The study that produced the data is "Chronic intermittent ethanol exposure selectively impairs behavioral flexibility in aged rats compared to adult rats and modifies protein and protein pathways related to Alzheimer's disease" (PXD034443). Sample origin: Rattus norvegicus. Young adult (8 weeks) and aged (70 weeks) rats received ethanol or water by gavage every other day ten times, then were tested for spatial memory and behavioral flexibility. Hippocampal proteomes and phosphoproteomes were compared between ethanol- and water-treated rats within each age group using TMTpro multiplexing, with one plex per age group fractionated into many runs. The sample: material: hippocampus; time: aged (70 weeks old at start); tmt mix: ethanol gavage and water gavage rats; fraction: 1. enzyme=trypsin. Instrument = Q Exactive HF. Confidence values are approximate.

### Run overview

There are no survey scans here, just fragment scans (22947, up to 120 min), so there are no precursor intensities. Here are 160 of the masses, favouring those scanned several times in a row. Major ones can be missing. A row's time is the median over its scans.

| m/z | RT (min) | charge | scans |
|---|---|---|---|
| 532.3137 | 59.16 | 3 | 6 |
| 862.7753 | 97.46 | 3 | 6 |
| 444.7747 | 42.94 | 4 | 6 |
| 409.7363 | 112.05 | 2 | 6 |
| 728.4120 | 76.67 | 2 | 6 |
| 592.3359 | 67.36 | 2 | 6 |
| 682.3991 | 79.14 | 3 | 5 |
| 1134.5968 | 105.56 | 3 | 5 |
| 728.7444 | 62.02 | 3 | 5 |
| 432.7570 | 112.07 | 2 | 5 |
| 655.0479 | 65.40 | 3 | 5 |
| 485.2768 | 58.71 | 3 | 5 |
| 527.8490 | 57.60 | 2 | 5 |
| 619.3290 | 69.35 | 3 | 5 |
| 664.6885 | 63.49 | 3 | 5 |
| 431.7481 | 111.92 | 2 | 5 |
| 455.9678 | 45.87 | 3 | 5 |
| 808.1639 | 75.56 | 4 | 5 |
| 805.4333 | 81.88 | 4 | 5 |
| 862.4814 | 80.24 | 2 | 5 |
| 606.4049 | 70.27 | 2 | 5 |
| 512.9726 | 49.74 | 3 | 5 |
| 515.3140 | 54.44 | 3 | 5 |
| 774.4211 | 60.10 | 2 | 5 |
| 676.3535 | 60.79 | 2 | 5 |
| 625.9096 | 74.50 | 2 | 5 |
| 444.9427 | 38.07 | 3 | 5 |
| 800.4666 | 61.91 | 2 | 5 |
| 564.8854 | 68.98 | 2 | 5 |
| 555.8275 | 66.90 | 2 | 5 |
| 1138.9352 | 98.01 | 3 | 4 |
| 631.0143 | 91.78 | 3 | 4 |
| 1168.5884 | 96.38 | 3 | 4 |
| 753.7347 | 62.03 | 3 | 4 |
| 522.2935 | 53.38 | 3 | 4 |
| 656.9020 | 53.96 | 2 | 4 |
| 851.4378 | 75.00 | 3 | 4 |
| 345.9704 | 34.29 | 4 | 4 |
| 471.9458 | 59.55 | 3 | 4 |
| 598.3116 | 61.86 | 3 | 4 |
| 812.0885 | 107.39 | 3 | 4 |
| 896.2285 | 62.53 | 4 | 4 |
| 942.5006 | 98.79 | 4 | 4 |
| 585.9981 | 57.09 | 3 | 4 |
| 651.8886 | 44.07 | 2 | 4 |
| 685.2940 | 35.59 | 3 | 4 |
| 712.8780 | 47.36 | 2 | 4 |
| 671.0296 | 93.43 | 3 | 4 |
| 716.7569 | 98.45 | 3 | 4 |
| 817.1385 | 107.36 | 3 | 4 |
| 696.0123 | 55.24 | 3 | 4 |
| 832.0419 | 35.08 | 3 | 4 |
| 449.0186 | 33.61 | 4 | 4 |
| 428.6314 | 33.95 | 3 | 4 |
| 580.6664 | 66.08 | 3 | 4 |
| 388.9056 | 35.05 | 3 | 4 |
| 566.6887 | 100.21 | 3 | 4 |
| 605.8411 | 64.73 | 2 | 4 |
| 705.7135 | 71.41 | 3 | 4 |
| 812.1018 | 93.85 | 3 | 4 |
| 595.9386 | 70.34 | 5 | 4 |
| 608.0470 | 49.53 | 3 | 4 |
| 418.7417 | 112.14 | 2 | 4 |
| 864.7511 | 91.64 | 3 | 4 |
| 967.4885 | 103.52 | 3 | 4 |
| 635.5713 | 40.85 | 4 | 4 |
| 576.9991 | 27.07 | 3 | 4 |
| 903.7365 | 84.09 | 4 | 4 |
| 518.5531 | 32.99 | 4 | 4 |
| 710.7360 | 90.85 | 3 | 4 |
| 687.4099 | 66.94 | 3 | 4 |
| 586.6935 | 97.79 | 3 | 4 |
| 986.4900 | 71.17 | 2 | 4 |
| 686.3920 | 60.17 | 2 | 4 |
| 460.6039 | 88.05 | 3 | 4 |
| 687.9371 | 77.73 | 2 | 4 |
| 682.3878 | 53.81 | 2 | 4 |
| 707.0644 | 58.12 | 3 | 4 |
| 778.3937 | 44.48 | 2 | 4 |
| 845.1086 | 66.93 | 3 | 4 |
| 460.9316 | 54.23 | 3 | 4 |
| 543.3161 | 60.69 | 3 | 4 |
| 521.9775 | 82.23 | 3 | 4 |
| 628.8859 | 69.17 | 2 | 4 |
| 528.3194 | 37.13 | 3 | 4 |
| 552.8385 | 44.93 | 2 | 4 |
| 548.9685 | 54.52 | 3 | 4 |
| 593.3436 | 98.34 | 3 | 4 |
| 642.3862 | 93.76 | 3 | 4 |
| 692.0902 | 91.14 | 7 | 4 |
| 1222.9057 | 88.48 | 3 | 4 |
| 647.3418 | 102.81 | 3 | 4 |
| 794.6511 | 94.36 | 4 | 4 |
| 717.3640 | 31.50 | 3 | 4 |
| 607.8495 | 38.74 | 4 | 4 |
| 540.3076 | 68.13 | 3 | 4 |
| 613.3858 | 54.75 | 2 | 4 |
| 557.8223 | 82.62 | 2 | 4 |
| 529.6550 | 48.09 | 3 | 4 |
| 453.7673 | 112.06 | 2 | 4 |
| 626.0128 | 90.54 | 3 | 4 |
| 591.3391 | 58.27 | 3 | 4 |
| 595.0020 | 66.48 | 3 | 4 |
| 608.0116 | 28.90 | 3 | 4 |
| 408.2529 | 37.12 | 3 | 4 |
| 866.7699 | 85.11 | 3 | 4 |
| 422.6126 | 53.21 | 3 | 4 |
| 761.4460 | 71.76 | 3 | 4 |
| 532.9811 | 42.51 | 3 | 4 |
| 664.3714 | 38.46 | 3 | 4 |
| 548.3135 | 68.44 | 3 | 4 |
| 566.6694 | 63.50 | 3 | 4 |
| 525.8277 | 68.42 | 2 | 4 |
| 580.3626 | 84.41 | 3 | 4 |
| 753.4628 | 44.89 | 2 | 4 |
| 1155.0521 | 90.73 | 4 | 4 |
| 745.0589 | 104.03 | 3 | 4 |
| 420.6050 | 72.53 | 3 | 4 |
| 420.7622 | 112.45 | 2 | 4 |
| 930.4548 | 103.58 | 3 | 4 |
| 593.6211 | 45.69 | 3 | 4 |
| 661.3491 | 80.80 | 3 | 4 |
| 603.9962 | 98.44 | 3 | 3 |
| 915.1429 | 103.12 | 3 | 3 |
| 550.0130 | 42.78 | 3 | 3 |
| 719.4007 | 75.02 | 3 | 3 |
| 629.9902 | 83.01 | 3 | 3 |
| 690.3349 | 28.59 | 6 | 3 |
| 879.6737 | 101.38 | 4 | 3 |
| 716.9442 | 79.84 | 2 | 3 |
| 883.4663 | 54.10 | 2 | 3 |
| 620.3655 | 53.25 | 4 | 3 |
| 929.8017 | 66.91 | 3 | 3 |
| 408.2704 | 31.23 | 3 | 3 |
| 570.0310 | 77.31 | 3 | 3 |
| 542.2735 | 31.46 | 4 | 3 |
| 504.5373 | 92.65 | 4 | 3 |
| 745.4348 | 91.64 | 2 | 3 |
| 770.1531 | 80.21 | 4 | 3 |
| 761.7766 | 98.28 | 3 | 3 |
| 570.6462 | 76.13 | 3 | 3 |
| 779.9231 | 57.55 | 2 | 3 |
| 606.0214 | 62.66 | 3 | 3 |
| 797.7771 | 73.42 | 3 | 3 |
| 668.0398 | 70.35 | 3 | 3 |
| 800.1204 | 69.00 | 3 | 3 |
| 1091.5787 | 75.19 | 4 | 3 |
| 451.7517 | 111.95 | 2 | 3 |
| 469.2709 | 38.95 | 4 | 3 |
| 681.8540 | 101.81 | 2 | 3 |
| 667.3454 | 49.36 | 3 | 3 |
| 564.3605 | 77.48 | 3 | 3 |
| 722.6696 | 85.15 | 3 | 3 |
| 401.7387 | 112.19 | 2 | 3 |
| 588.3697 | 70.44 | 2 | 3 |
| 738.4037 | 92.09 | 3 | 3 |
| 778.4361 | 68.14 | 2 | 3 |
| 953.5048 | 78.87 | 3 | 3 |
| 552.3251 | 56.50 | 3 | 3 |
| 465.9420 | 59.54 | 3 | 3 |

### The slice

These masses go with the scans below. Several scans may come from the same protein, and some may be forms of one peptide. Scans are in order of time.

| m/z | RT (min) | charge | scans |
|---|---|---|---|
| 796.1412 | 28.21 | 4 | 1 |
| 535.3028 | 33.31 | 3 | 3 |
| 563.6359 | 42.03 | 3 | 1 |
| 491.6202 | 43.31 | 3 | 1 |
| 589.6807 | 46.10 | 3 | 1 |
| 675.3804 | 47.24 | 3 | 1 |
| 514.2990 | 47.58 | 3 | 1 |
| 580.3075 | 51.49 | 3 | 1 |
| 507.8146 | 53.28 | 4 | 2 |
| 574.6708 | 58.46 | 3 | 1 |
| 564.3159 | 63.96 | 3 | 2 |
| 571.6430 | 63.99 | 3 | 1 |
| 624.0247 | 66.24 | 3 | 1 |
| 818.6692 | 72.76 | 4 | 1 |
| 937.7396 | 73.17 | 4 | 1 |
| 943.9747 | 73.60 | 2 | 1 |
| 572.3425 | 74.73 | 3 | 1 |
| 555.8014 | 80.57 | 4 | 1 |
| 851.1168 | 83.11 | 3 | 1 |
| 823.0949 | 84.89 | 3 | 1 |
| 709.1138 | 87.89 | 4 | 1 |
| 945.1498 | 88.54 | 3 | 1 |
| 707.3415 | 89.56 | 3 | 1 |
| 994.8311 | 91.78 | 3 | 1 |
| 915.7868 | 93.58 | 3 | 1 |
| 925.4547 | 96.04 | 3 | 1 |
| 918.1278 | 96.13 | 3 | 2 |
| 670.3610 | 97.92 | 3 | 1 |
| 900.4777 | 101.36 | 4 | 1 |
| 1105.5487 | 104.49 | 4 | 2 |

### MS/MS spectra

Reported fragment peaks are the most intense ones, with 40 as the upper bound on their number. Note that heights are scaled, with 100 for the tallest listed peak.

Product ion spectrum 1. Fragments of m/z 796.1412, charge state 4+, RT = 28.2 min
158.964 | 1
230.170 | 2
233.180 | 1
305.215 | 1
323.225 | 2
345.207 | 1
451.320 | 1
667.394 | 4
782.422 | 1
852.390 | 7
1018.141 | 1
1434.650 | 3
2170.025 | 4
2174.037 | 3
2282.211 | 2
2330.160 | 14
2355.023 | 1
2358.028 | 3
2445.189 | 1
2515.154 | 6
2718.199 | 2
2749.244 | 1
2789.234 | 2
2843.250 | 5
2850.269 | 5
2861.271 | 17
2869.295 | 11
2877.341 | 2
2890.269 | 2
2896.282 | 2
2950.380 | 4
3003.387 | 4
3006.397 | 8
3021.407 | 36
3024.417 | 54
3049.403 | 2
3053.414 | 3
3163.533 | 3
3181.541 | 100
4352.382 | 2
Fragment assignments:
ion	m/z
y1 +K[+304.2071]	451.32
y3 +SE	667.39
y4 +D	782.42
y14	2330.16
y15 +D	2445.19
b5	852.39
b16	2515.15
precursor	3181.54
whole tag	305.22
Matches:
- [+304.2071]-SESEDGEREQEEEEK[+304.2071]DSEK[+304.2071]	probable
From: Receptor-type tyrosine-protein phosphatase gamma (Ptprg, F1LP13)

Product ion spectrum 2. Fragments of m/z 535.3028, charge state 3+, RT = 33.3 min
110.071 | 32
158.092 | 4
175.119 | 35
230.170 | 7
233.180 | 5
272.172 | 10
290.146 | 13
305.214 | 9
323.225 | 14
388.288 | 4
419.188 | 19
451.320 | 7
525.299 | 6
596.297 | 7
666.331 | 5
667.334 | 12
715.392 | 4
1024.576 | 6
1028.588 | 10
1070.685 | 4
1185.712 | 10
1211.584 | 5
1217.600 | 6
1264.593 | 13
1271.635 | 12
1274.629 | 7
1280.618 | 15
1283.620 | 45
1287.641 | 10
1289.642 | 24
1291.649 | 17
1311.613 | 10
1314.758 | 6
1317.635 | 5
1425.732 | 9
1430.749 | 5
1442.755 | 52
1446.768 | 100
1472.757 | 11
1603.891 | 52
Fragment assignments:
ion	m/z
y1 +R	175.12
y2 +D	290.15
y3 +E	419.19
b2 +[+304.2071]-GY	525.30
b4 +LK[+304.2071]	1070.69
b5 +D	1185.71
b6 +E	1314.76
b7 2+ +D	715.39
y1-NH3	158.09
precursor	1603.89
whole tag	305.21
Matches:
- [+304.2071]-GYLK[+304.2071]DEDR	confident
From: Long-chain-fatty-acid--CoA ligase 6 (Acsl6, P33124)

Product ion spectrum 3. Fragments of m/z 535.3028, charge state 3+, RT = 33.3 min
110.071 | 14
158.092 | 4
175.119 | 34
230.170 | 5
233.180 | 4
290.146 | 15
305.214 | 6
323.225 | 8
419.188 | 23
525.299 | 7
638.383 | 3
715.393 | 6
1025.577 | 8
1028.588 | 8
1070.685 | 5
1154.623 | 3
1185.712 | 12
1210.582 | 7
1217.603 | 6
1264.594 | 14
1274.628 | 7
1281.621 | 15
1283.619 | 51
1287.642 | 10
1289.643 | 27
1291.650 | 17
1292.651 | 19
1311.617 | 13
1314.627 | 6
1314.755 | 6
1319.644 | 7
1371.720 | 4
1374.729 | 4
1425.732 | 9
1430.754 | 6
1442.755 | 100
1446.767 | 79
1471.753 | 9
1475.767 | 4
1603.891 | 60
The same precursor as scan 2 and at about the same time. Recurring here: scan 2's b2, b4, b5, b6, b7 2+, y1, y2 and y3.
Fragment assignments:
ion	m/z
y1 +R	175.12
y2 +D	290.15
y3 +E	419.19
b2 +[+304.2071]-GY	525.30
b3 +L	638.38
b4 +K[+304.2071]	1070.69
b5 +D	1185.71
b6 +E	1314.76
b7 2+ +D	715.39
y1-NH3	158.09
precursor	1603.89
whole tag	305.21
Matches:
- [+304.2071]-GYLK[+304.2071]DEDR	confident
From: Long-chain-fatty-acid--CoA ligase 6 (Acsl6, P33124)

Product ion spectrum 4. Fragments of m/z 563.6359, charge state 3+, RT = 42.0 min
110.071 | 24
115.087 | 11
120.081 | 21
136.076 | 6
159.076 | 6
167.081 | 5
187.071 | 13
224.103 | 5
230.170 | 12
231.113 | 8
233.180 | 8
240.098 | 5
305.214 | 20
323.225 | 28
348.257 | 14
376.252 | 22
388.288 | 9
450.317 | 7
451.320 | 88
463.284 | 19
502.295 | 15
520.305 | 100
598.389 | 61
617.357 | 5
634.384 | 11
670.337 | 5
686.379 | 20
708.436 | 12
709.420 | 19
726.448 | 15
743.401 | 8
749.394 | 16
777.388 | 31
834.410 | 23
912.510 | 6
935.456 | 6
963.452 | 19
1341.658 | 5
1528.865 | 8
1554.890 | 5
Fragment assignments:
ion	m/z
y1 +K[+304.2071]	451.32
y2 +F	598.39
y3 +Q	726.45
y5 +GE	912.51
b1 +[+304.2071]-A	376.25
b2 +S	463.28
b3 +G	520.31
b4 +P	617.36
b5 +C[+57.0215]	777.39
b6 +G	834.41
b7 +E	963.45
y3-H2O	708.44
y3-NH3	709.42
b3-H2O	502.30
a1	348.26
a5	749.39
a7	935.46
GE-CO internal	159.08
GE internal	187.07
imm(F)	120.08
whole tag	305.21
Matches:
- [+304.2071]-ASGPC[+57.0215]GEQFK[+304.2071]	confident
From: Mitochondrial intermembrane space import and assembly protein 40 (Chchd4, Q5BJN5)

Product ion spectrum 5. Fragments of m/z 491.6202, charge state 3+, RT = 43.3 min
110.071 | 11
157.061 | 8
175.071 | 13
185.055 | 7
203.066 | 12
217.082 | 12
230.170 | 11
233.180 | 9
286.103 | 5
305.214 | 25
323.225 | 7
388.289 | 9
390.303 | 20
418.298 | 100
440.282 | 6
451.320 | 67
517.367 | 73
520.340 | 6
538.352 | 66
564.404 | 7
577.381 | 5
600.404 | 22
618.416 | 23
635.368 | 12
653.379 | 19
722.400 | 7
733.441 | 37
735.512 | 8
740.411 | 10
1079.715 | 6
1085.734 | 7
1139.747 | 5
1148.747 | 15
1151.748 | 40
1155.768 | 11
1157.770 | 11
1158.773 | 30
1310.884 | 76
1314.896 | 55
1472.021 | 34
Fragment assignments:
ion	m/z
y1 +K[+304.2071]	451.32
y2 +S	538.35
y3 +D	653.38
y4 +S	740.41
b1 +[+304.2071]-I	418.30
b2 +V	517.37
b3 +T	618.42
b4 +D	733.44
y2-H2O	520.34
y3-H2O	635.37
y4-H2O	722.40
b3-H2O	600.40
a1	390.30
DS-CO internal	175.07
DS-H2O internal	185.06
DS internal	203.07
TD internal	217.08
whole tag	305.21
Matches:
- [+304.2071]-IVTDSDSK[+304.2071]	confident
From: STE20-like serine/threonine-protein kinase (Slk, O08815)

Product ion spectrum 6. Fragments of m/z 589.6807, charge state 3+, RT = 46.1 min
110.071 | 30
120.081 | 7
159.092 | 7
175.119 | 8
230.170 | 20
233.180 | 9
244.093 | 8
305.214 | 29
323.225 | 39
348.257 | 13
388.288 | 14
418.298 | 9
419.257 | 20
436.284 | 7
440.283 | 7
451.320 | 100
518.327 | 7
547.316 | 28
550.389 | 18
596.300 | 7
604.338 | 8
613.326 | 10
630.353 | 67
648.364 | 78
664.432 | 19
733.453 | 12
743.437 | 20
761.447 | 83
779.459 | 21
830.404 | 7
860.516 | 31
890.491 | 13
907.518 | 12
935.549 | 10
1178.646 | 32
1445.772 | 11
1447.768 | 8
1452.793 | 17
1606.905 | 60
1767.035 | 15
Fragment assignments:
ion	m/z
y1 +K[+304.2071]	451.32
y2 +V	550.39
y3 +N	664.43
y4 +D	779.46
y5 +Q	907.52
b1 +[+304.2071]-N	419.26
b2 +Q	547.32
b3 +T	648.36
b4 +L	761.45
b5 +V	860.52
y5-NH3	890.49
b3-H2O	630.35
b4-H2O	743.44
a4	733.45
precursor	1767.04
QD internal	244.09
whole tag	305.21
Matches:
- [+304.2071]-NQTLVQDNVK[+304.2071]	confident
From: Aquaporin-1 (Aqp1, P29975)

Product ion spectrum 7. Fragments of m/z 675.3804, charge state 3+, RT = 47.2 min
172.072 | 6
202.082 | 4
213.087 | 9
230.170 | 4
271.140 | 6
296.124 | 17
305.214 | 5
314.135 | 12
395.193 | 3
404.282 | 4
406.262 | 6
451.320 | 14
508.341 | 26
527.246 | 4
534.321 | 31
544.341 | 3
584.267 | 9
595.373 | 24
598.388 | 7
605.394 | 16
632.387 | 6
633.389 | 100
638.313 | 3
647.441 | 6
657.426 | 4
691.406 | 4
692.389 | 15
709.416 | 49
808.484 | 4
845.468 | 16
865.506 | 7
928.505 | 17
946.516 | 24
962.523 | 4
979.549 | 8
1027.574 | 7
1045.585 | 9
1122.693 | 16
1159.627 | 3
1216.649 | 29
Fragment assignments:
ion	m/z
y1 +K[+304.2071]	451.32
y2 +G	508.34
y3 +S	595.37
y4 +N	709.42
y5 +V	808.48
y6 +G	865.51
y7 +N	979.55
b1 +[+304.2071]-T	406.26
b2 +Q	534.32
b3 +V	633.39
b5 +PD	845.47
b6 +T	946.52
b7 +V	1045.59
b8 +N	1159.63
b9 +G	1216.65
y4-H2O	691.41
y4-NH3	692.39
y7-NH3	962.52
b6-H2O	928.51
b7-H2O	1027.57
a3	605.39
NG internal	172.07
NS internal	202.08
PD internal	213.09
VNG internal	271.14
PDT-H2O internal	296.12
PDT internal	314.14
PDTVN internal	527.25
PDTVNG internal	584.27
whole tag	305.21
Matches:
- [+304.2071]-TQVPDTVNGVNSGK[+304.2071]	confident
From: Ras-related protein Rab-27B (Rab27b, Q99P74)

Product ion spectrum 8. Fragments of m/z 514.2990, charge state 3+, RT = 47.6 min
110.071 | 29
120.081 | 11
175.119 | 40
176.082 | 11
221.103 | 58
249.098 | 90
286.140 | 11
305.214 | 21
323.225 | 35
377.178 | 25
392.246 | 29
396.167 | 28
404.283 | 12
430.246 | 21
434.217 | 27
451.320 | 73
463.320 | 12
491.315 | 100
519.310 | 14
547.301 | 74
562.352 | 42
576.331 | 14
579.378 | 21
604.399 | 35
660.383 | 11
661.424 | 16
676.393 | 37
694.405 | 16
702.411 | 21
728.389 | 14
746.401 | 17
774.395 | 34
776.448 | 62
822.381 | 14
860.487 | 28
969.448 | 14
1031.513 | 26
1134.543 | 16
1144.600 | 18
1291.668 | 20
Fragment assignments:
ion	m/z
y1 +K[+304.2071]	451.32
y2 +Q	579.38
y3 +D	694.41
b1 +[+304.2071]-S	392.25
b2 +V	491.32
b3 +L	604.40
b4 +G	661.42
b5 +D	776.45
y2-NH3	562.35
y3-H2O	676.39
a2	463.32
LGD internal	286.14
whole tag	305.21
Matches:
- [+304.2071]-SVLGDADQK[+304.2071]	confident
From: Alanine--tRNA ligase, cytoplasmic (Aars1, P50475)

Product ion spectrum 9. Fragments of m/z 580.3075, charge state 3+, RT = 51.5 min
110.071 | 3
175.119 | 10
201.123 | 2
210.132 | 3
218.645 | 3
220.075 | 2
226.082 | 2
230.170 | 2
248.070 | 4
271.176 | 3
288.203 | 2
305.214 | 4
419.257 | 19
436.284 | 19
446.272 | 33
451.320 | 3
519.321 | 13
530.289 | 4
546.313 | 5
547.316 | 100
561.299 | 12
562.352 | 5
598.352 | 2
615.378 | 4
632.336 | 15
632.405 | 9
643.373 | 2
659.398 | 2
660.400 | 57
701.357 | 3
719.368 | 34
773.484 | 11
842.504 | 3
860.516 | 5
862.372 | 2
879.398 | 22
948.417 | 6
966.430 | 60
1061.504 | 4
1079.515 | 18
Fragment assignments:
ion	m/z
y1 +R	175.12
y2 +I	288.20
y4 +GT	446.27
y5 +D	561.30
y6 +A	632.34
y7 +S	719.37
y8 +C[+57.0215]	879.40
y9 +S	966.43
y10 +L	1079.52
b1 +[+304.2071]-N	419.26
b2 +Q	547.32
b3 +L	660.40
b4 +L	773.48
b5 +S	860.52
y2-NH3	271.18
y7-H2O	701.36
y8-NH3	862.37
y9-H2O	948.42
y10-H2O	1061.50
b2-NH3	530.29
b3-NH3	643.37
b5-H2O	842.50
a2	519.32
a3	632.41
LS internal	201.12
SC[+57.0215]-CO internal	220.08
SC[+57.0215] internal	248.07
whole tag	305.21
Matches:
- [+304.2071]-NQLLSC[+57.0215]SADGTIR	confident
From: Striatin-3 (Strn3, P58405)

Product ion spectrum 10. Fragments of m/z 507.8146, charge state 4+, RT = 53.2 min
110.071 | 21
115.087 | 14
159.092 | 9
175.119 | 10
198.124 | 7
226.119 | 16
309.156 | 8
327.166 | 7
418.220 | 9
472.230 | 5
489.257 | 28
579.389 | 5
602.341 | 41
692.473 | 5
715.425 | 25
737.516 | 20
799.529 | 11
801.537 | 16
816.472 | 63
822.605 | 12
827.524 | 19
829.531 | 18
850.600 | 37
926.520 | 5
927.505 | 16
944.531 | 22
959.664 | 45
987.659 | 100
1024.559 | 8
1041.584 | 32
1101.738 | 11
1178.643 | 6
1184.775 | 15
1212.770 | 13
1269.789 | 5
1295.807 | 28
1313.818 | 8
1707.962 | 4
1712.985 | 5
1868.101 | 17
Fragment assignments:
ion	m/z
y1 +R	175.12
y3 +GW	418.22
y4 +A	489.26
y5 +I	602.34
y6 +I	715.43
y7 +T	816.47
y8 +Q	944.53
y9 +P	1041.58
y10 +H	1178.64
b1 +[+304.2071]-K[+304.2071]	737.52
b2 +I	850.60
b3 +H	987.66
b5 +PQ	1212.77
b6 +T	1313.82
y4-NH3	472.23
y8-H2O	926.52
y8-NH3	927.51
y9-NH3	1024.56
b6-H2O	1295.81
a2	822.61
a3	959.66
a5	1184.78
PQ-CO internal	198.12
PQ internal	226.12
PQT-H2O internal	309.16
PQT internal	327.17
imm(H)	110.07
imm(W)	159.09
Matches:
- [+304.2071]-K[+304.2071]IHPQTIIAGWR	confident
From: T-complex protein 1 subunit beta (Cct2, Q5XIM9)

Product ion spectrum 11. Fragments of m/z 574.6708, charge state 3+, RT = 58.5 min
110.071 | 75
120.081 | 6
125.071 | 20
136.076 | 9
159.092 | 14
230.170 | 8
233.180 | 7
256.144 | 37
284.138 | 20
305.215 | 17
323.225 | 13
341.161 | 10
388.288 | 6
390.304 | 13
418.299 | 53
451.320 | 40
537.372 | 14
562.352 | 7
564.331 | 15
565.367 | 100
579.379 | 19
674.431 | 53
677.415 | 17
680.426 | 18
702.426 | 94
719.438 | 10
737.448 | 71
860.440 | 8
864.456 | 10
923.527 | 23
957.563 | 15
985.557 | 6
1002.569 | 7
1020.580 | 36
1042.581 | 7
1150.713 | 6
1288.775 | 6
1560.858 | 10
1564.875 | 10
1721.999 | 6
Fragment assignments:
ion	m/z
y1 +K[+304.2071]	451.32
y2 +Q	579.38
y3 +T	680.43
y4 +G	737.45
y5 +W	923.53
y6 +P	1020.58
b1 +[+304.2071]-L	418.30
b2 +F	565.37
b3 +H	702.43
b5 +PW	985.56
b6 +G	1042.58
y2-NH3	562.35
y4-H2O	719.44
y6-H2O	1002.57
a1	390.30
a2	537.37
a3	674.43
a5	957.56
precursor	1722.00
PW-CO internal	256.14
PW internal	284.14
PWG internal	341.16
imm(H)	110.07
imm(F)	120.08
imm(W)	159.09
whole tag	305.22
Matches:
- [+304.2071]-LFHPWGTQK[+304.2071]	confident
From: Tripartite motif-containing protein 46 (Trim46, A0A0G2JXN2)

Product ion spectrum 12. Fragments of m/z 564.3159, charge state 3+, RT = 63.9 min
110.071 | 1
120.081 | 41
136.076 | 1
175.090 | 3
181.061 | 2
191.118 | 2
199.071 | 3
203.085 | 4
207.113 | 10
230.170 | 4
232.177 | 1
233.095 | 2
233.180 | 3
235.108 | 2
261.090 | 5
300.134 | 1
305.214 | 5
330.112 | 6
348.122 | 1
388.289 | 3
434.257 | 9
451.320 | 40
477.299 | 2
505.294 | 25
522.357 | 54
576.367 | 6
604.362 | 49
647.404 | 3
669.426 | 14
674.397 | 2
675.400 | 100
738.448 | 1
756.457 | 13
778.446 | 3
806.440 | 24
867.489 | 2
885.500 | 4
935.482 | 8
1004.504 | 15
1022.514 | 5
Fragment assignments:
ion	m/z
y1 +K[+304.2071]	451.32
y2 +A	522.36
y3 +F	669.43
y4 +S	756.46
y5 +E	885.50
b1 +[+304.2071]-E	434.26
b2 +A	505.29
b3 +V	604.36
b4 +A	675.40
b5 +M	806.44
b6 +E	935.48
b7 +S	1022.51
y4-H2O	738.45
y5-H2O	867.49
b7-H2O	1004.50
a2	477.30
a3	576.37
a4	647.40
a5	778.45
AM-CO internal	175.09
AM internal	203.09
SF-CO internal	207.11
ME-CO internal	233.10
SF internal	235.11
ME internal	261.09
MES-H2O internal	330.11
MES internal	348.12
imm(F)	120.08
whole tag	305.21
Matches:
- [+304.2071]-EAVAMESFAK[+304.2071]	confident
From: T-complex protein 1 subunit beta (Cct2, Q5XIM9)

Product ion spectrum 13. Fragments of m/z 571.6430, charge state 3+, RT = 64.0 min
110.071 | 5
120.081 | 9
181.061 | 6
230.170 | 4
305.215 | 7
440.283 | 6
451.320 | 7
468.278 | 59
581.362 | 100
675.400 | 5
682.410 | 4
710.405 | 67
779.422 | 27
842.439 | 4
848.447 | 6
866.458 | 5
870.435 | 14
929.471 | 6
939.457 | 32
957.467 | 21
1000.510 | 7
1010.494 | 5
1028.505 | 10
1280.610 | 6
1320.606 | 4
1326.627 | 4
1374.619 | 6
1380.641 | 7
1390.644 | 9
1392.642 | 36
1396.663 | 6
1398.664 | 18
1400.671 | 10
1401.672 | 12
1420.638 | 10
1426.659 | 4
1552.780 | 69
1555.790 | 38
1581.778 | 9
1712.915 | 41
Fragment assignments:
ion	m/z
y1 +K[+304.2071]	451.32
b4	675.40
b6 +ME[+21.9819]	957.47
b6-H2O	939.46
a6	929.47
precursor	1712.92
imm(F)	120.08
whole tag	305.22
Matches:
- [+304.2071]-EAVAMESFAK[+304.2071], carrying a sodium ion in place of a proton (+21.982 Da) at an undetermined site	unlikely
From: T-complex protein 1 subunit beta (Cct2, Q5XIM9), if the peptide is right

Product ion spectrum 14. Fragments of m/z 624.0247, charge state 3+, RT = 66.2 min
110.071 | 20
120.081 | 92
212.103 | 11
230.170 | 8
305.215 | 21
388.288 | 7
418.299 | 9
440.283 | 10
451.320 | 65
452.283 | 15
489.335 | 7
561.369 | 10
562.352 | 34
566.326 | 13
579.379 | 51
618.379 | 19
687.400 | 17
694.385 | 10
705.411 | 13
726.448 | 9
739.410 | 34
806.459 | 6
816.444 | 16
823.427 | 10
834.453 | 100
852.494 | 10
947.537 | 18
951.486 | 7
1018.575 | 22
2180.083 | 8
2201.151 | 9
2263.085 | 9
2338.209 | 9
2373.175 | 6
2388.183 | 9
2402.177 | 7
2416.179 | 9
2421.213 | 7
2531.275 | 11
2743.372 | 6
Fragment assignments:
ion	m/z
y1 +K[+304.2071]	451.32
y2 +Q	579.38
y3 +C[+57.0215]	739.41
y4 +L	852.49
b1 +[+304.2071]-L	418.30
b2 +A	489.34
b3 +E	618.38
b4 +S	705.41
b5 +E	834.45
b6 +I	947.54
b7 +A	1018.58
y2-H2O	561.37
y2-NH3	562.35
b4-H2O	687.40
b5-H2O	816.44
a5	806.46
whole tag	305.22
Matches:
- [+304.2071]-LAESEIALC[+57.0215]QK[+304.2071]	confident
From: Peptide chain release factor 1-like, mitochondrial (Mtrf1l, Q4V7E5)

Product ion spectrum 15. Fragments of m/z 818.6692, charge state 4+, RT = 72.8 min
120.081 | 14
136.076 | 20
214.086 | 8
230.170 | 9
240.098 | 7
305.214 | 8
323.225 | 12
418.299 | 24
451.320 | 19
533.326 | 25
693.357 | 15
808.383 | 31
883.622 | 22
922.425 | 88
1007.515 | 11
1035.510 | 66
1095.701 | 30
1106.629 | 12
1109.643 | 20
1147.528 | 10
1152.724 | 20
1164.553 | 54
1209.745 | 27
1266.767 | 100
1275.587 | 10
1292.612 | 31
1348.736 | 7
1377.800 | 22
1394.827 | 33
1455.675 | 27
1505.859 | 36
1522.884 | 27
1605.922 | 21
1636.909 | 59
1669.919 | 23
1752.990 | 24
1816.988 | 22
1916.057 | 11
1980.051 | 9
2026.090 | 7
Fragment assignments:
ion	m/z
y1 +K[+304.2071]	451.32
y2 +K[+304.2071]	883.62
y4 +PD	1095.70
y5 +G	1152.72
y6 +G	1209.75
y7 +G	1266.77
y8 +Q	1394.83
y9 +Q	1522.88
y10 +M[+15.9949]	1669.92
y11 +F	1816.99
y12 +Y	1980.05
b1 +[+304.2071]-I	418.30
b2 +D	533.33
b3 +C[+57.0215]	693.36
b4 +D	808.38
b5 +N	922.43
b6 +L	1035.51
b7 +E	1164.55
b8 +Q	1292.61
b9 +Y	1455.68
y8-NH3	1377.80
y9-NH3	1505.86
y10-CH4SO	1605.92
y11-CH4SO	1752.99
y12-CH4SO	1916.06
b7-NH3	1147.53
b8-NH3	1275.59
a6	1007.52
imm(F)	120.08
imm(Y)	136.08
whole tag	305.21
Matches:
- [+304.2071]-IDC[+57.0215]DNLEQYFM[+15.9949]QQGGGPDK[+304.2071]K[+304.2071]	confident
From: ATP-dependent RNA helicase DDX1 (Ddx1, Q641Y8)

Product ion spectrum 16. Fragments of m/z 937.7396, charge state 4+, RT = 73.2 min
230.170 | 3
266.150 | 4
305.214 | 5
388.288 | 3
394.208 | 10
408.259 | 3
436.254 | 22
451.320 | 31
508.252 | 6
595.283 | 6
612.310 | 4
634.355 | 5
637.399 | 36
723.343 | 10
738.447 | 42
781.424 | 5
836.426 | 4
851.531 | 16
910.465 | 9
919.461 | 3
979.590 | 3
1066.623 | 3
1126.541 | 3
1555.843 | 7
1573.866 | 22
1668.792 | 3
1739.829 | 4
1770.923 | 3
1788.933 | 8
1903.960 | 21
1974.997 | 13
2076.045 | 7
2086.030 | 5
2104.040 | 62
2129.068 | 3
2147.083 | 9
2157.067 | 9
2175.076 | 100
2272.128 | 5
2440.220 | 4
Fragment assignments:
ion	m/z
y1 +K[+304.2071]	451.32
y2 +W	637.40
y3 +T	738.45
y4 +L	851.53
y5 +Q	979.59
y6 +S	1066.62
y11	1573.87
b1 +[+304.2071]-M	436.25
b3 +PT	634.36
b4 +F	781.42
b5 +E	910.47
b7 +SE	1126.54
b10 +ETK[+304.2071]	1788.93
b11 +D	1903.96
b12 +A	1975.00
b13 +E	2104.04
b14 +A	2175.08
b15 +P	2272.13
b17 +PA	2440.22
y11-H2O	1555.84
b10-H2O	1770.92
b13-H2O	2086.03
b14-H2O	2157.07
a1	408.26
a13	2076.05
a14	2147.08
APP internal	266.15
PPAQ internal	394.21
PPAQN internal	508.25
PPAQNS internal	595.28
whole tag	305.21
Matches:
- [+304.2071]-MPTFESEETK[+304.2071]DAEAPPAQNSQLTWK[+304.2071]	confident
From: Striatin-3 (Strn3, P58405)

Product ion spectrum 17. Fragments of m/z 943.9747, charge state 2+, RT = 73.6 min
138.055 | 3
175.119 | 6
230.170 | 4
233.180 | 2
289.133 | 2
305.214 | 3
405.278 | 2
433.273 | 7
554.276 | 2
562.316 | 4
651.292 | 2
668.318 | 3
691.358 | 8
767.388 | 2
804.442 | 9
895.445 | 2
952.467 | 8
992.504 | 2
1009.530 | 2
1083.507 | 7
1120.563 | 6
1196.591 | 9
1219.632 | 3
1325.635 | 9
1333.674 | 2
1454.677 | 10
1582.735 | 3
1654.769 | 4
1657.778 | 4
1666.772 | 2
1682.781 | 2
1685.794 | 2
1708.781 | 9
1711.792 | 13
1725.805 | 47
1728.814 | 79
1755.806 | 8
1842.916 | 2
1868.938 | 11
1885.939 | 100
Fragment assignments:
ion	m/z
y1 +R	175.12
y4 +TFM	554.28
y5 +N	668.32
y6 +V	767.39
y7 +Q	895.45
y8 +G	952.47
y9 +M	1083.51
y10 +L	1196.59
y11 +E	1325.64
y12 +E	1454.68
b1 +[+304.2071]-Q	433.27
b2 +E	562.32
b3 +E	691.36
b4 +L	804.44
b6 +MG	992.50
b7 +Q	1120.56
b8 +V	1219.63
b9 +N	1333.67
y2-NH3	289.13
y5-NH3	651.29
a1	405.28
whole tag	305.21
Matches:
- [+304.2071]-QEELMGQVNTFMR	confident
From: Deoxyguanosine kinase (Dguok, A0A0G2K478)

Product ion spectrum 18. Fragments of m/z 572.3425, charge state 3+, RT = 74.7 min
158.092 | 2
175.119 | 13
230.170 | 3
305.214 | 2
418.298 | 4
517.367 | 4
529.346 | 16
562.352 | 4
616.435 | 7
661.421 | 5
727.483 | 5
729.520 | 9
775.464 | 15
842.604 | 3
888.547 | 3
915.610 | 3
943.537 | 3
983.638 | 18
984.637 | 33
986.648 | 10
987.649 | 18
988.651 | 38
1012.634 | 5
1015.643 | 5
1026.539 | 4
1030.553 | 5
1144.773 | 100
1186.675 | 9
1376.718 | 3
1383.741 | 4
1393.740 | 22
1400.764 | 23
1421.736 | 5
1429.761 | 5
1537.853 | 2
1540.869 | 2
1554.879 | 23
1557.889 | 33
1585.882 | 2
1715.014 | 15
Fragment assignments: -
Matches: unknown

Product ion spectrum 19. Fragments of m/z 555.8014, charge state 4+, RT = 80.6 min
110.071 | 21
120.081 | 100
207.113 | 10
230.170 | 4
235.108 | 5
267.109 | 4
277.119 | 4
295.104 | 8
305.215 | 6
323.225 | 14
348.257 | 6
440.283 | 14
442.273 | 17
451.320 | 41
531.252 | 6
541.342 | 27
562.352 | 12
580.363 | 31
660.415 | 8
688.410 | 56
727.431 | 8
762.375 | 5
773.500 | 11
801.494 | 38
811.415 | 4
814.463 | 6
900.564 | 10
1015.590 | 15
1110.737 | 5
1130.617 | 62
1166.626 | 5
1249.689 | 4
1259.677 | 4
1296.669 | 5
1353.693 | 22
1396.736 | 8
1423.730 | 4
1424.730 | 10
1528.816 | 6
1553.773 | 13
Fragment assignments:
ion	m/z
y1 +K[+304.2071]	451.32
y2 +E	580.36
y3 +F	727.43
y4 +S	814.46
b1 +[+304.2071]-H	442.27
b2 +V	541.34
b3 +F	688.41
b4 +I	801.49
b5 +V	900.56
b6 +D	1015.59
b7 +D	1130.62
y2-H2O	562.35
b8-H2O	1259.68
a3	660.42
a4	773.50
SF-CO internal	207.11
SF internal	235.11
FE internal	277.12
imm(H)	110.07
imm(F)	120.08
whole tag	305.22
Matches:
- [+304.2071]-HVFIVDDFESFEK[+304.2071]	confident
From: Collagen type XII alpha 1 chain (Col12a1, A0A0G2KAJ7)

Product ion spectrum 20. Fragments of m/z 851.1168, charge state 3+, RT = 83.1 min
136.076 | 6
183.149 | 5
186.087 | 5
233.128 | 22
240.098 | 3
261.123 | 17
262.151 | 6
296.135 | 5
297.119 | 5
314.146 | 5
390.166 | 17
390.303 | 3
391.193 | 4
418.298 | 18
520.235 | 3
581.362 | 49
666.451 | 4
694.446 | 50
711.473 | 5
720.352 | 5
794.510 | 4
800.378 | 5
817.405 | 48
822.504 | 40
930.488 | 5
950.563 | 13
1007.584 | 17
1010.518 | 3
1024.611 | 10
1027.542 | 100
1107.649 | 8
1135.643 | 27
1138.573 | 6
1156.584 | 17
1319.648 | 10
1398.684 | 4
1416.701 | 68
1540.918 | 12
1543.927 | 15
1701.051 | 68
Fragment assignments:
ion	m/z
y2 +SR	262.15
y3 +E	391.19
y4 +E	520.24
y6 +SL	720.35
y7 +P	817.41
y8 +L	930.49
y9 +P	1027.54
y10 +E	1156.58
y11 +Y	1319.65
y12 +P	1416.70
b1 +[+304.2071]-L	418.30
b2 +Y	581.36
b3 +L	694.45
b4 +Q	822.50
b5 +Q	950.56
b6 +G	1007.58
b7 +Q	1135.64
y7-NH3	800.38
y9-NH3	1010.52
y10-H2O	1138.57
y12-H2O	1398.68
a1	390.30
a3	666.45
a4	794.51
a7	1107.65
QG internal	186.09
PY-CO internal	233.13
PY internal	261.12
QQG internal	314.15
PYE internal	390.17
imm(Y)	136.08
Matches:
- [+304.2071]-LYLQQGQPYEPLPSLEESR	confident
From: Nicotinate phosphoribosyltransferase (Naprt, Q6XQN1)

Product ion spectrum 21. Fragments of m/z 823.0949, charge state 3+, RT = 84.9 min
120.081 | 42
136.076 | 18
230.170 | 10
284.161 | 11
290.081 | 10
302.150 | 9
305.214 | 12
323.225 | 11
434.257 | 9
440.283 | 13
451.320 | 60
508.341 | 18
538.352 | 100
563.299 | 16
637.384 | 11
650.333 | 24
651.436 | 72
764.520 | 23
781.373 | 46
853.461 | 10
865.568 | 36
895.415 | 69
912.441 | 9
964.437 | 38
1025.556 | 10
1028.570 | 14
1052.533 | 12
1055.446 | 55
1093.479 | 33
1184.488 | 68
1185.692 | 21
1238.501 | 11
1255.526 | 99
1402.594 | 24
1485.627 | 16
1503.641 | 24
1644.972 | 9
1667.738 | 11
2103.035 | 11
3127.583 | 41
Fragment assignments:
ion	m/z
y1 +K[+304.2071]	451.32
y2 +S	538.35
y3 +I	651.44
y4 +L	764.52
y5 +T	865.57
b1 +[+304.2071]-E	434.26
b2 +E	563.30
b3 +S	650.33
b4 +M	781.37
b5 +N	895.42
b6 +C[+57.0215]	1055.45
b7 +E	1184.49
b8 +A	1255.53
b9 +F	1402.59
b10 +T	1503.64
b8-NH3	1238.50
b10-H2O	1485.63
C[+57.0215]E internal	290.08
imm(F)	120.08
whole tag	305.21
Matches:
- [+304.2071]-EESMNC[+57.0215]EAFTVTLISK[+304.2071]	confident
From: Receptor-type tyrosine-protein phosphatase gamma (Ptprg, F1LP13)

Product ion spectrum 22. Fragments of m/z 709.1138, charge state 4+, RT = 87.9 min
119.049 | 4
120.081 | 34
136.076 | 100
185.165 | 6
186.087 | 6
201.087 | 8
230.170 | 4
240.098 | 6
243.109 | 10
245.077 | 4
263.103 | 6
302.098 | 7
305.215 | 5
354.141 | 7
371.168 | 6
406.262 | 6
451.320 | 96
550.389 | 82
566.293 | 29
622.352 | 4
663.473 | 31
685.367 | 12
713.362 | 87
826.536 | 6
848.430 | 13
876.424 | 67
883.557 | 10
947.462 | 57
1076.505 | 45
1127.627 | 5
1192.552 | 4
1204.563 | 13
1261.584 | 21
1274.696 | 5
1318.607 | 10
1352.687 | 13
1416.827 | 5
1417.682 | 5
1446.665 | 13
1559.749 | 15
Fragment assignments:
ion	m/z
y1 +K[+304.2071]	451.32
y2 +V	550.39
y3 +L	663.47
y4 +Y	826.54
y5 +G	883.56
y7 +DE	1127.63
y8 +F	1274.70
b1 +[+304.2071]-T	406.26
b2 +C[+57.0215]	566.29
b3 +F	713.36
b4 +Y	876.42
b5 +A	947.46
b6 +E	1076.51
b7 +Q	1204.56
b8 +G	1261.58
b9 +G	1318.61
b10 +Q	1446.67
b11 +I	1559.75
a3	685.37
a4	848.43
QG internal	186.09
AE internal	201.09
QGG internal	243.11
DE internal	245.08
FD internal	263.10
DEG internal	302.10
QGGQ internal	371.17
imm(F)	120.08
imm(Y)	136.08
whole tag	305.22
Matches:
- [+304.2071]-TC[+57.0215]FYAEQGGQIFDEGYLVK[+304.2071]	confident
From: Alanine--tRNA ligase, cytoplasmic (Aars1, P50475)

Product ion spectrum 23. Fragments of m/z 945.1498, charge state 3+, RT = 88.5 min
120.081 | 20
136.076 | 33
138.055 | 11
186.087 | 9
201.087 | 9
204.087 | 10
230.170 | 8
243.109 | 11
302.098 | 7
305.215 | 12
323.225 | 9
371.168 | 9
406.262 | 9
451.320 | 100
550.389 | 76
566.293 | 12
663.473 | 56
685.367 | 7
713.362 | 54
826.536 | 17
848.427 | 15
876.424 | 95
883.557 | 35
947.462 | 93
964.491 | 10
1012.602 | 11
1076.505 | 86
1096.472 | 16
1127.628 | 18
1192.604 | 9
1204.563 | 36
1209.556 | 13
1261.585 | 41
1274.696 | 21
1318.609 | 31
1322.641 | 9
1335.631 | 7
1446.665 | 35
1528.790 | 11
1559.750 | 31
Same neutral mass as scan 22, in a different charge state. Recurring here: that scan's b11, y1, y2, y3, y4, y5, y7 and y8.
Fragment assignments:
ion	m/z
y1 +K[+304.2071]	451.32
y2 +V	550.39
y3 +L	663.47
y4 +Y	826.54
y5 +G	883.56
y6 +E	1012.60
y7 +D	1127.63
y8 +F	1274.70
b1 +[+304.2071]-T	406.26
b2 +C[+57.0215]	566.29
b3 +F	713.36
b4 +Y	876.42
b5 +A	947.46
b6 +E	1076.51
b7 +Q	1204.56
b8 +G	1261.59
b9 +G	1318.61
b10 +Q	1446.67
b11 +I	1559.75
a3	685.37
a4	848.43
QG internal	186.09
AE internal	201.09
QGG internal	243.11
DEG internal	302.10
QGGQ internal	371.17
imm(F)	120.08
imm(Y)	136.08
whole tag	305.22
Matches:
- [+304.2071]-TC[+57.0215]FYAEQGGQIFDEGYLVK[+304.2071]	confident
From: Alanine--tRNA ligase, cytoplasmic (Aars1, P50475)

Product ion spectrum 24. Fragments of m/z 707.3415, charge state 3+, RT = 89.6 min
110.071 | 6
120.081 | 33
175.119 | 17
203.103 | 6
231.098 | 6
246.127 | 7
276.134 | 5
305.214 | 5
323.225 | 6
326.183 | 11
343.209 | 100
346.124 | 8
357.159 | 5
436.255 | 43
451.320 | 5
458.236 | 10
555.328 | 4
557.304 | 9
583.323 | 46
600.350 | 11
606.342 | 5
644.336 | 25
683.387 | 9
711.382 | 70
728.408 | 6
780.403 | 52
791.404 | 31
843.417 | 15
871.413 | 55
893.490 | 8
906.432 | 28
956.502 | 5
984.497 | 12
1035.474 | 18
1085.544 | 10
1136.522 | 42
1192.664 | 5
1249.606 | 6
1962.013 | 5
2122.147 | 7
Fragment assignments:
ion	m/z
y1 +R	175.12
y3 +PA	343.21
y4 +D	458.24
y5 +V	557.30
y6 +S	644.34
y7 +F	791.40
y8 +D	906.43
y9 +E	1035.47
y10 +T	1136.52
y11 +I	1249.61
b1 +[+304.2071]-M	436.26
b2 +F	583.32
b3 +Q	711.38
b4 +C[+57.0215]	871.41
b5 +I	984.50
b6 +T	1085.54
y3-NH3	326.18
a2	555.33
a3	683.39
a4	843.42
a5	956.50
TE-CO internal	203.10
TE internal	231.10
FQ internal	276.13
TED internal	346.12
imm(F)	120.08
whole tag	305.21
Matches:
- [+304.2071]-MFQC[+57.0215]ITEDFSVDPAR	confident
From: Chronophin (Pdxp, Q8VD52)

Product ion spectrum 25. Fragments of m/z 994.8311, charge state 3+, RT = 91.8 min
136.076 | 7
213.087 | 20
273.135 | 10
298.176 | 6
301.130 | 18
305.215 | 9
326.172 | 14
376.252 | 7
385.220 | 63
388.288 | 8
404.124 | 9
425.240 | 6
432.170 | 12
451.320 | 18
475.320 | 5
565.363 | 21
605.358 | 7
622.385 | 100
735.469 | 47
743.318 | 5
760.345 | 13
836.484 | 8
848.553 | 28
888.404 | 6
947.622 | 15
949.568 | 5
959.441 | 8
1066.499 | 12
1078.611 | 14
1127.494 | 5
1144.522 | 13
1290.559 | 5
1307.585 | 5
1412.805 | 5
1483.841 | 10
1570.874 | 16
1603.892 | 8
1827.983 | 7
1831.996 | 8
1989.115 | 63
Fragment assignments:
ion	m/z
y1 +K[+304.2071]	451.32
y2 +N	565.36
y3 +G	622.39
y4 +I	735.47
y5 +L	848.55
y6 +V	947.62
b2 +NW	301.13
b3 +M	432.17
b6 +SQL	760.35
b7 +Q	888.40
b8 +A	959.44
b10 +NA	1144.52
b11 +Y	1307.59
y3-NH3	605.36
b6-NH3	743.32
b10-NH3	1127.49
b11-NH3	1290.56
a2	273.14
PD internal	213.09
PDI internal	326.17
C[+57.0215]EN internal	404.12
PDIV internal	425.24
imm(Y)	136.08
whole tag	305.22
Matches:
- NWMSQLQANAYC[+57.0215]ENPDIVLIGNK[+304.2071]	confident
From: Ras-related protein Rab-27B (Rab27b, Q99P74)

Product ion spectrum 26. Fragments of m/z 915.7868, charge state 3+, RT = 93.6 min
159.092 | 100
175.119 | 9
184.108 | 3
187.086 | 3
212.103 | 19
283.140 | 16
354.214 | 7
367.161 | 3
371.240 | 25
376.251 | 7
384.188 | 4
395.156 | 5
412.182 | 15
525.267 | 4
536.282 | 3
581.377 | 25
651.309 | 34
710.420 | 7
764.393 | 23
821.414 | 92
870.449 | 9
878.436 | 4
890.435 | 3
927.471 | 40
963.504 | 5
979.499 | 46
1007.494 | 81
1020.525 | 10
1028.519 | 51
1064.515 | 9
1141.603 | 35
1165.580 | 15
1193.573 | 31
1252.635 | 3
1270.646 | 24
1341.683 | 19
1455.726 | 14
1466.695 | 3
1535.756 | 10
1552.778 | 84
Fragment assignments:
ion	m/z
y1 +R	175.12
y3 +PV	371.24
y5 +PI	581.38
y6 +E	710.42
y7 +C[+57.0215]	870.45
y8 +G	927.47
y9 +T	1028.52
y10 +L	1141.60
y11 +E	1270.65
y12 +A	1341.68
y13 +N	1455.73
y14 +P	1552.78
b1 +[+304.2071]-A	376.25
b2 +C[+57.0215]	536.28
b3 +D	651.31
b4 +L	764.39
b5 +G	821.41
b6 +W	1007.49
b7 +W	1193.57
y3-NH3	354.21
y11-H2O	1252.64
y14-NH3	1535.76
a6	979.50
a7	1165.58
PN-CO internal	184.11
PN internal	212.10
PNA internal	283.14
PNAE internal	412.18
PNAEL internal	525.27
imm(W)	159.09
Matches:
- [+304.2071]-AC[+57.0215]DLGWWPNAELTGC[+57.0215]EPIPVR	confident
From: Isoform 1B of Metabotropic glutamate receptor 1 (Grm1, P23385-2) (or a close relative)

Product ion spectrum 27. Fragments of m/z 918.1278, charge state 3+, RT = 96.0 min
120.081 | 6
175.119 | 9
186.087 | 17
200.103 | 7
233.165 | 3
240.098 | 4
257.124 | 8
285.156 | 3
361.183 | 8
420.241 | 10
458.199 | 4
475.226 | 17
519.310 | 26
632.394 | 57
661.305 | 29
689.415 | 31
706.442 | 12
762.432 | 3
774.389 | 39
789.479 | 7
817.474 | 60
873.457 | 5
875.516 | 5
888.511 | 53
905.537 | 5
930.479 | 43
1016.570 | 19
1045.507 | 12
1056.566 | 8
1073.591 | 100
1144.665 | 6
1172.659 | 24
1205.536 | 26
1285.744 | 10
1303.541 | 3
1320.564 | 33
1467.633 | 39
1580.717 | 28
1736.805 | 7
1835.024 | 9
Fragment assignments:
ion	m/z
y1 +R	175.12
y3 +GE	361.18
y4 +N	475.23
y5 +W	661.31
y6 +L	774.39
y7 +V	873.46
y8 +G	930.48
y9 +D	1045.51
y10 +C[+57.0215]	1205.54
y11 +D	1320.56
y12 +F	1467.63
y13 +L	1580.72
y15 +GV	1736.81
b1 +[+304.2071]-D	420.24
b2 +V	519.31
b3 +L	632.39
b4 +G	689.42
b5 +Q	817.47
b6 +A	888.51
b7 +Q	1016.57
b8 +G	1073.59
b9 +V	1172.66
b10 +L	1285.74
y4-NH3	458.20
y11-NH3	1303.54
b8-NH3	1056.57
a5	789.48
a9	1144.67
GQ internal	186.09
QA internal	200.10
GQA internal	257.12
QGV internal	285.16
imm(F)	120.08
Matches:
- [+304.2071]-DVLGQAQGVLFDC[+57.0215]DGVLWNGER	confident
From: Chronophin (Pdxp, Q8VD52)

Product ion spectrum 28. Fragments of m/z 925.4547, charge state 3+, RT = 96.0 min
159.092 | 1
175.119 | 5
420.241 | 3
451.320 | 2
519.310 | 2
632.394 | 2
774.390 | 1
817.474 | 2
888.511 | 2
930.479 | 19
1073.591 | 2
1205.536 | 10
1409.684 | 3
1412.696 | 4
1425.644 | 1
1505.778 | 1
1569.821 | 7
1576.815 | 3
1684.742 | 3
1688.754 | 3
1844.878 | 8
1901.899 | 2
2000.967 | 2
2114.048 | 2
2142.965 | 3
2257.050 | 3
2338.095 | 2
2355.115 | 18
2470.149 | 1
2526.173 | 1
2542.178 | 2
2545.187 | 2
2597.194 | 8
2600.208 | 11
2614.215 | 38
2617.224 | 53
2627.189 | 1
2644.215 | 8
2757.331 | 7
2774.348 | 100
Relative to scan 27, this peptide measures about 21.98 Da heavier. Shared peaks include scan 27's b3, b5, b6, b8, y1, y6, y8 and y10.
Fragment assignments:
ion	m/z
y1 +R	175.12
y6	774.39
y8 +GV	930.48
y10 +C[+57.0215]D	1205.54
y19	2142.97
y21 +VL	2355.12
b1 +[+304.2071]-D	420.24
b2 +V	519.31
b3 +L	632.39
b5 +GQ	817.47
b6 +A	888.51
b8 +QG	1073.59
b12	1569.82
b14 +C[+57.0215]D	1844.88
b15 +G	1901.90
b16 +V	2000.97
b17 +L	2114.05
y14-NH3	1684.74
y21-NH3	2338.10
precursor	2774.35
imm(W)	159.09
Matches:
- [+304.2071]-DVLGQAQGVLFDC[+57.0215]DGVLWNGER plus a sodium ion in place of a proton (+21.982 Da), site not determined	probable
From: Chronophin (Pdxp, Q8VD52)

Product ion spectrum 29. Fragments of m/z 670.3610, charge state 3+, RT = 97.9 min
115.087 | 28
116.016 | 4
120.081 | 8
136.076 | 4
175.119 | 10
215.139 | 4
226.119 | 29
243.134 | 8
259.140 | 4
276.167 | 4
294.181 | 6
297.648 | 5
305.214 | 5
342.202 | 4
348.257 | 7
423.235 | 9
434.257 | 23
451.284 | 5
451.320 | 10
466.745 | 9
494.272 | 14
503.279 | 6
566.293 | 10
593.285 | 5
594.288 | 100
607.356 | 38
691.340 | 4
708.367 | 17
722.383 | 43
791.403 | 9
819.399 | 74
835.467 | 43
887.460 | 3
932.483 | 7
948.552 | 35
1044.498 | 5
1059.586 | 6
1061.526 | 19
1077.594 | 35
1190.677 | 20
Fragment assignments:
ion	m/z
y1 +R	175.12
y2 +T	276.17
y3 +F	423.24
y4 +A	494.27
y5 +L	607.36
y6 +D	722.38
y7 +L	835.47
y8 +L	948.55
y9 +E	1077.59
y10 +L	1190.68
b1 +[+304.2071]-E	434.26
b2 +C[+57.0215]	594.29
b3 +P	691.34
b4 +Q	819.40
b5 +L	932.48
b6 +E	1061.53
y2-NH3	259.14
y9-H2O	1059.59
b6-NH3	1044.50
a2	566.29
a4	791.40
LE-CO internal	215.14
PQ internal	226.12
LE internal	243.13
LLD internal	342.20
imm(F)	120.08
whole tag	305.21
Matches:
- [+304.2071]-EC[+57.0215]PQLELLDLAFTR	confident
From: CD180 molecule (Cd180, A0ABK0LDN3)

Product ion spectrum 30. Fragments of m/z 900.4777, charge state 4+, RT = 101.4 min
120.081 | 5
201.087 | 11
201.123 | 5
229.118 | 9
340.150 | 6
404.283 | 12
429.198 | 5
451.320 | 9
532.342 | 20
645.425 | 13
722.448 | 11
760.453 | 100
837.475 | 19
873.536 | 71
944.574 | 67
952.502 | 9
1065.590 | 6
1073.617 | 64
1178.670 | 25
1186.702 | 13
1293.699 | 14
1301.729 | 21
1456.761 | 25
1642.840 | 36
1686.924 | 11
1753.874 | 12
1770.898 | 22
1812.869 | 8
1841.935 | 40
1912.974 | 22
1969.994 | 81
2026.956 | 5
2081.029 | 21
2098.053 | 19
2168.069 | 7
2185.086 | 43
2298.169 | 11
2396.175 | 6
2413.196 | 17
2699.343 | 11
Fragment assignments:
ion	m/z
y1 +K[+304.2071]	451.32
y3 +RD	722.45
y4 +D	837.48
y5 +D	952.50
y6 +I	1065.59
y7 +L	1178.67
y8 +D	1293.70
y9 +Y	1456.76
y10 +W	1642.84
y11 +Q	1770.90
y12 +A	1841.94
y13 +A	1912.97
y14 +G	1969.99
y15 +Q	2098.05
y16 +S	2185.09
y17 +L	2298.17
y18 +D	2413.20
b1 +[+304.2071]-V	404.28
b2 +Q	532.34
b3 +L	645.43
b4 +D	760.45
b5 +L	873.54
b6 +A	944.57
b7 +E	1073.62
b8 +I	1186.70
b9 +D	1301.73
b13	1686.92
y11-NH3	1753.87
y15-NH3	2081.03
y16-NH3	2168.07
y18-NH3	2396.18
AE internal	201.09
LS internal	201.12
LD internal	229.12
DLAE internal	429.20
Matches:
- [+304.2071]-VQLDLAEIDLSQGAAQWYDLIDDRDK[+304.2071]	confident
From: Extended synaptotagmin-1 (Esyt1, Q9Z1X1)

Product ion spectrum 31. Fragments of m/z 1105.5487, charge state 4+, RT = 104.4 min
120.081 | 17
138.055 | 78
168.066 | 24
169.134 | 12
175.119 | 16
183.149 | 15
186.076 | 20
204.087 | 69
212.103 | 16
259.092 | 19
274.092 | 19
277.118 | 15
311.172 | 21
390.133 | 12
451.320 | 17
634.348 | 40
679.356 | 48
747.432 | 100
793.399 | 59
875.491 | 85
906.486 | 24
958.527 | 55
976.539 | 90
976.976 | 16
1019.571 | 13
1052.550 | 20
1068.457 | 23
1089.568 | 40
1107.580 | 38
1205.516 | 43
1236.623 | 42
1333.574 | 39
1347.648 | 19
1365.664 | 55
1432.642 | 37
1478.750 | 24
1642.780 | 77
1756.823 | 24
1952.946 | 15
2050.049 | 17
Fragment assignments:
ion	m/z
y1 +R	175.12
y5	679.36
y6 +N	793.40
y8 +C[+57.0215]D	1068.46
y9 +H	1205.52
y10 +Q	1333.57
y11 +V	1432.64
y13 +PI	1642.78
y14 +N	1756.82
y16 +PV	1952.95
y16 2+	976.98
b3 +[+304.2071]-NNT	634.35
b4 +I	747.43
b5 +Q	875.49
b6 +T	976.54
b7 +M	1107.58
b8 +E	1236.62
b9 +E	1365.66
b10 +L	1478.75
b6-H2O	958.53
b7-H2O	1089.57
b9-H2O	1347.65
NP internal	212.10
EE internal	259.09
FE internal	277.12
PVN internal	311.17
MEE internal	390.13
imm(F)	120.08
Matches:
- [+304.2071]-NNTIQTMEELLFELQQTEPVNPIVQHC[+57.0215]DNPPFYR	confident
From: FRY microtubule binding protein (Fry, A0A096MKB4)

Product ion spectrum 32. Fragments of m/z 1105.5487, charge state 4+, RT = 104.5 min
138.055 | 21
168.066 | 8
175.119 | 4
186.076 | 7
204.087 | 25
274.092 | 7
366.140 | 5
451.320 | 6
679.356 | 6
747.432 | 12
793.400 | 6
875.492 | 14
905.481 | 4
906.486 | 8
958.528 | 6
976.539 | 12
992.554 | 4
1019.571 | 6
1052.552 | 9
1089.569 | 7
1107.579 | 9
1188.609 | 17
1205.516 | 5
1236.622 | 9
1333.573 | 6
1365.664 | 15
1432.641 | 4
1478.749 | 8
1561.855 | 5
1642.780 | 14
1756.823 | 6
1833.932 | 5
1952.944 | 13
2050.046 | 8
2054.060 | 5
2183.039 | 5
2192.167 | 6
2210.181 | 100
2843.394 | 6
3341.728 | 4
Same precursor as scan 31 and at about the same time. The peaks in common include scan 31's y5, y6, y9, y10, y11, y13, y14 and y16.
Fragment assignments:
ion	m/z
y1 +R	175.12
y5	679.36
y6 +N	793.40
y9 +HC[+57.0215]D	1205.52
y10 +Q	1333.57
y11 +V	1432.64
y13 +PI	1642.78
y14 +N	1756.82
y16 +PV	1952.94
y18 +TE	2183.04
b4	747.43
b5 +Q	875.49
b6 +T	976.54
b7 +M	1107.58
b8 +E	1236.62
b9 +E	1365.66
b10 +L	1478.75
b6-H2O	958.53
b7-H2O	1089.57
Matches:
- [+304.2071]-NNTIQTMEELLFELQQTEPVNPIVQHC[+57.0215]DNPPFYR	confident
From: FRY microtubule binding protein (Fry, A0A096MKB4)

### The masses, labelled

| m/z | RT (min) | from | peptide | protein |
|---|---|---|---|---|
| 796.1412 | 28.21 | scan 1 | [+304.2071]-SESEDGEREQEEEEK[+304.2071]DSEK[+304.2071] | Ptprg |
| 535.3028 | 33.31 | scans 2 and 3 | [+304.2071]-GYLK[+304.2071]DEDR | Acsl6 |
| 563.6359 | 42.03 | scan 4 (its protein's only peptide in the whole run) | [+304.2071]-ASGPC[+57.0215]GEQFK[+304.2071] | Chchd4 (rests on one peptide) |
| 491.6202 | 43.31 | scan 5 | [+304.2071]-IVTDSDSK[+304.2071] | Slk |
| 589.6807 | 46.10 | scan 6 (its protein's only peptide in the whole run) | [+304.2071]-NQTLVQDNVK[+304.2071] | Aqp1 (rests on one peptide) |
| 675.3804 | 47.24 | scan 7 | [+304.2071]-TQVPDTVNGVNSGK[+304.2071] | Rab27b |
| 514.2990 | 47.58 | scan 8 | [+304.2071]-SVLGDADQK[+304.2071] | Aars1 |
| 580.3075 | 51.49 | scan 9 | [+304.2071]-NQLLSC[+57.0215]SADGTIR | Strn3 |
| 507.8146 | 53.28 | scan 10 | [+304.2071]-K[+304.2071]IHPQTIIAGWR | Cct2 |
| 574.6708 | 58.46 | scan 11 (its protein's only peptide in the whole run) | [+304.2071]-LFHPWGTQK[+304.2071] | Trim46 (rests on one peptide) |
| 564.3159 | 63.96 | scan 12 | [+304.2071]-EAVAMESFAK[+304.2071] | Cct2 |
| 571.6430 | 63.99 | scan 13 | [+304.2071]-EAVAMESFAK[+304.2071] with a sodium ion in place of a proton (+21.982 Da) (unlocalised) (only a guess) | Cct2, if the peptide is right |
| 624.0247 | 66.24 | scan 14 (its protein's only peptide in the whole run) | [+304.2071]-LAESEIALC[+57.0215]QK[+304.2071] | Mtrf1l (rests on one peptide) |
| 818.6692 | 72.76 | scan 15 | [+304.2071]-IDC[+57.0215]DNLEQYFM[+15.9949]QQGGGPDK[+304.2071]K[+304.2071] | Ddx1 |
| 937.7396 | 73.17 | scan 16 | [+304.2071]-MPTFESEETK[+304.2071]DAEAPPAQNSQLTWK[+304.2071] | Strn3 |
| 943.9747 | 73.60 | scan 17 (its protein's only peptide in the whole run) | [+304.2071]-QEELMGQVNTFMR | Dguok (rests on one peptide) |
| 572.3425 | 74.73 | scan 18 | not assigned | - |
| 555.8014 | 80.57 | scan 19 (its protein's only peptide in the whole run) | [+304.2071]-HVFIVDDFESFEK[+304.2071] | Col12a1 (rests on one peptide) |
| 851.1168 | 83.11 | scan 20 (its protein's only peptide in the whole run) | [+304.2071]-LYLQQGQPYEPLPSLEESR | Naprt (rests on one peptide) |
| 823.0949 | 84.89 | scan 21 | [+304.2071]-EESMNC[+57.0215]EAFTVTLISK[+304.2071] | Ptprg |
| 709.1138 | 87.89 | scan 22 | [+304.2071]-TC[+57.0215]FYAEQGGQIFDEGYLVK[+304.2071] | Aars1 |
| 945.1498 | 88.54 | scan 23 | [+304.2071]-TC[+57.0215]FYAEQGGQIFDEGYLVK[+304.2071] | Aars1 |
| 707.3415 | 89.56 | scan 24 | [+304.2071]-MFQC[+57.0215]ITEDFSVDPAR | Pdxp |
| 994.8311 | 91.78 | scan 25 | NWMSQLQANAYC[+57.0215]ENPDIVLIGNK[+304.2071] | Rab27b |
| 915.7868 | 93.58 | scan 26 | [+304.2071]-AC[+57.0215]DLGWWPNAELTGC[+57.0215]EPIPVR | Grm1 (or a close relative) |
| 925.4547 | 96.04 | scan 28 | [+304.2071]-DVLGQAQGVLFDC[+57.0215]DGVLWNGER with a sodium ion in place of a proton (+21.982 Da) (unlocalised) | Pdxp |
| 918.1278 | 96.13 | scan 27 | [+304.2071]-DVLGQAQGVLFDC[+57.0215]DGVLWNGER | Pdxp |
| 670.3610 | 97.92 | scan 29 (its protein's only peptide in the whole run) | [+304.2071]-EC[+57.0215]PQLELLDLAFTR | Cd180 (rests on one peptide) |
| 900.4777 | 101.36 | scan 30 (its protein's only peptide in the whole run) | [+304.2071]-VQLDLAEIDLSQGAAQWYDLIDDRDK[+304.2071] | Esyt1 (rests on one peptide) |
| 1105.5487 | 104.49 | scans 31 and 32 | [+304.2071]-NNTIQTMEELLFELQQTEPVNPIVQHC[+57.0215]DNPPFYR | Fry |

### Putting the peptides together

- Scans 1 and 21: 2 peptides of Receptor-type tyrosine-protein phosphatase gamma (Ptprg, F1LP13). These scans cover residues 586-604 and 1264-1279 of its 1442 residues.
- Scans 7 and 25: 2 peptides of Ras-related protein Rab-27B (Rab27b, Q99P74). These scans cover residues 112-134 and 192-205 of its 218 residues.
- Scans 8, 22 and 23: 2 peptides of Alanine--tRNA ligase, cytoplasmic (Aars1, P50475). These scans cover residues 532-550 and 617-625 of its 968 residues.
- Scans 9 and 16: 2 peptides of Striatin-3 (Strn3, P58405). These scans cover residues 147-171 and 596-608 of its 794 residues.
- Scans 10 and 12: 2 peptides of T-complex protein 1 subunit beta (Cct2, Q5XIM9). These scans cover residues 120-131 and 432-441 of its 535 residues. Scan 13 may belong here too.
- Scans 24, 27 and 28: 2 peptides of Chronophin (Pdxp, Q8VD52). These scans cover residues 14-35 and 214-228 of its 309 residues.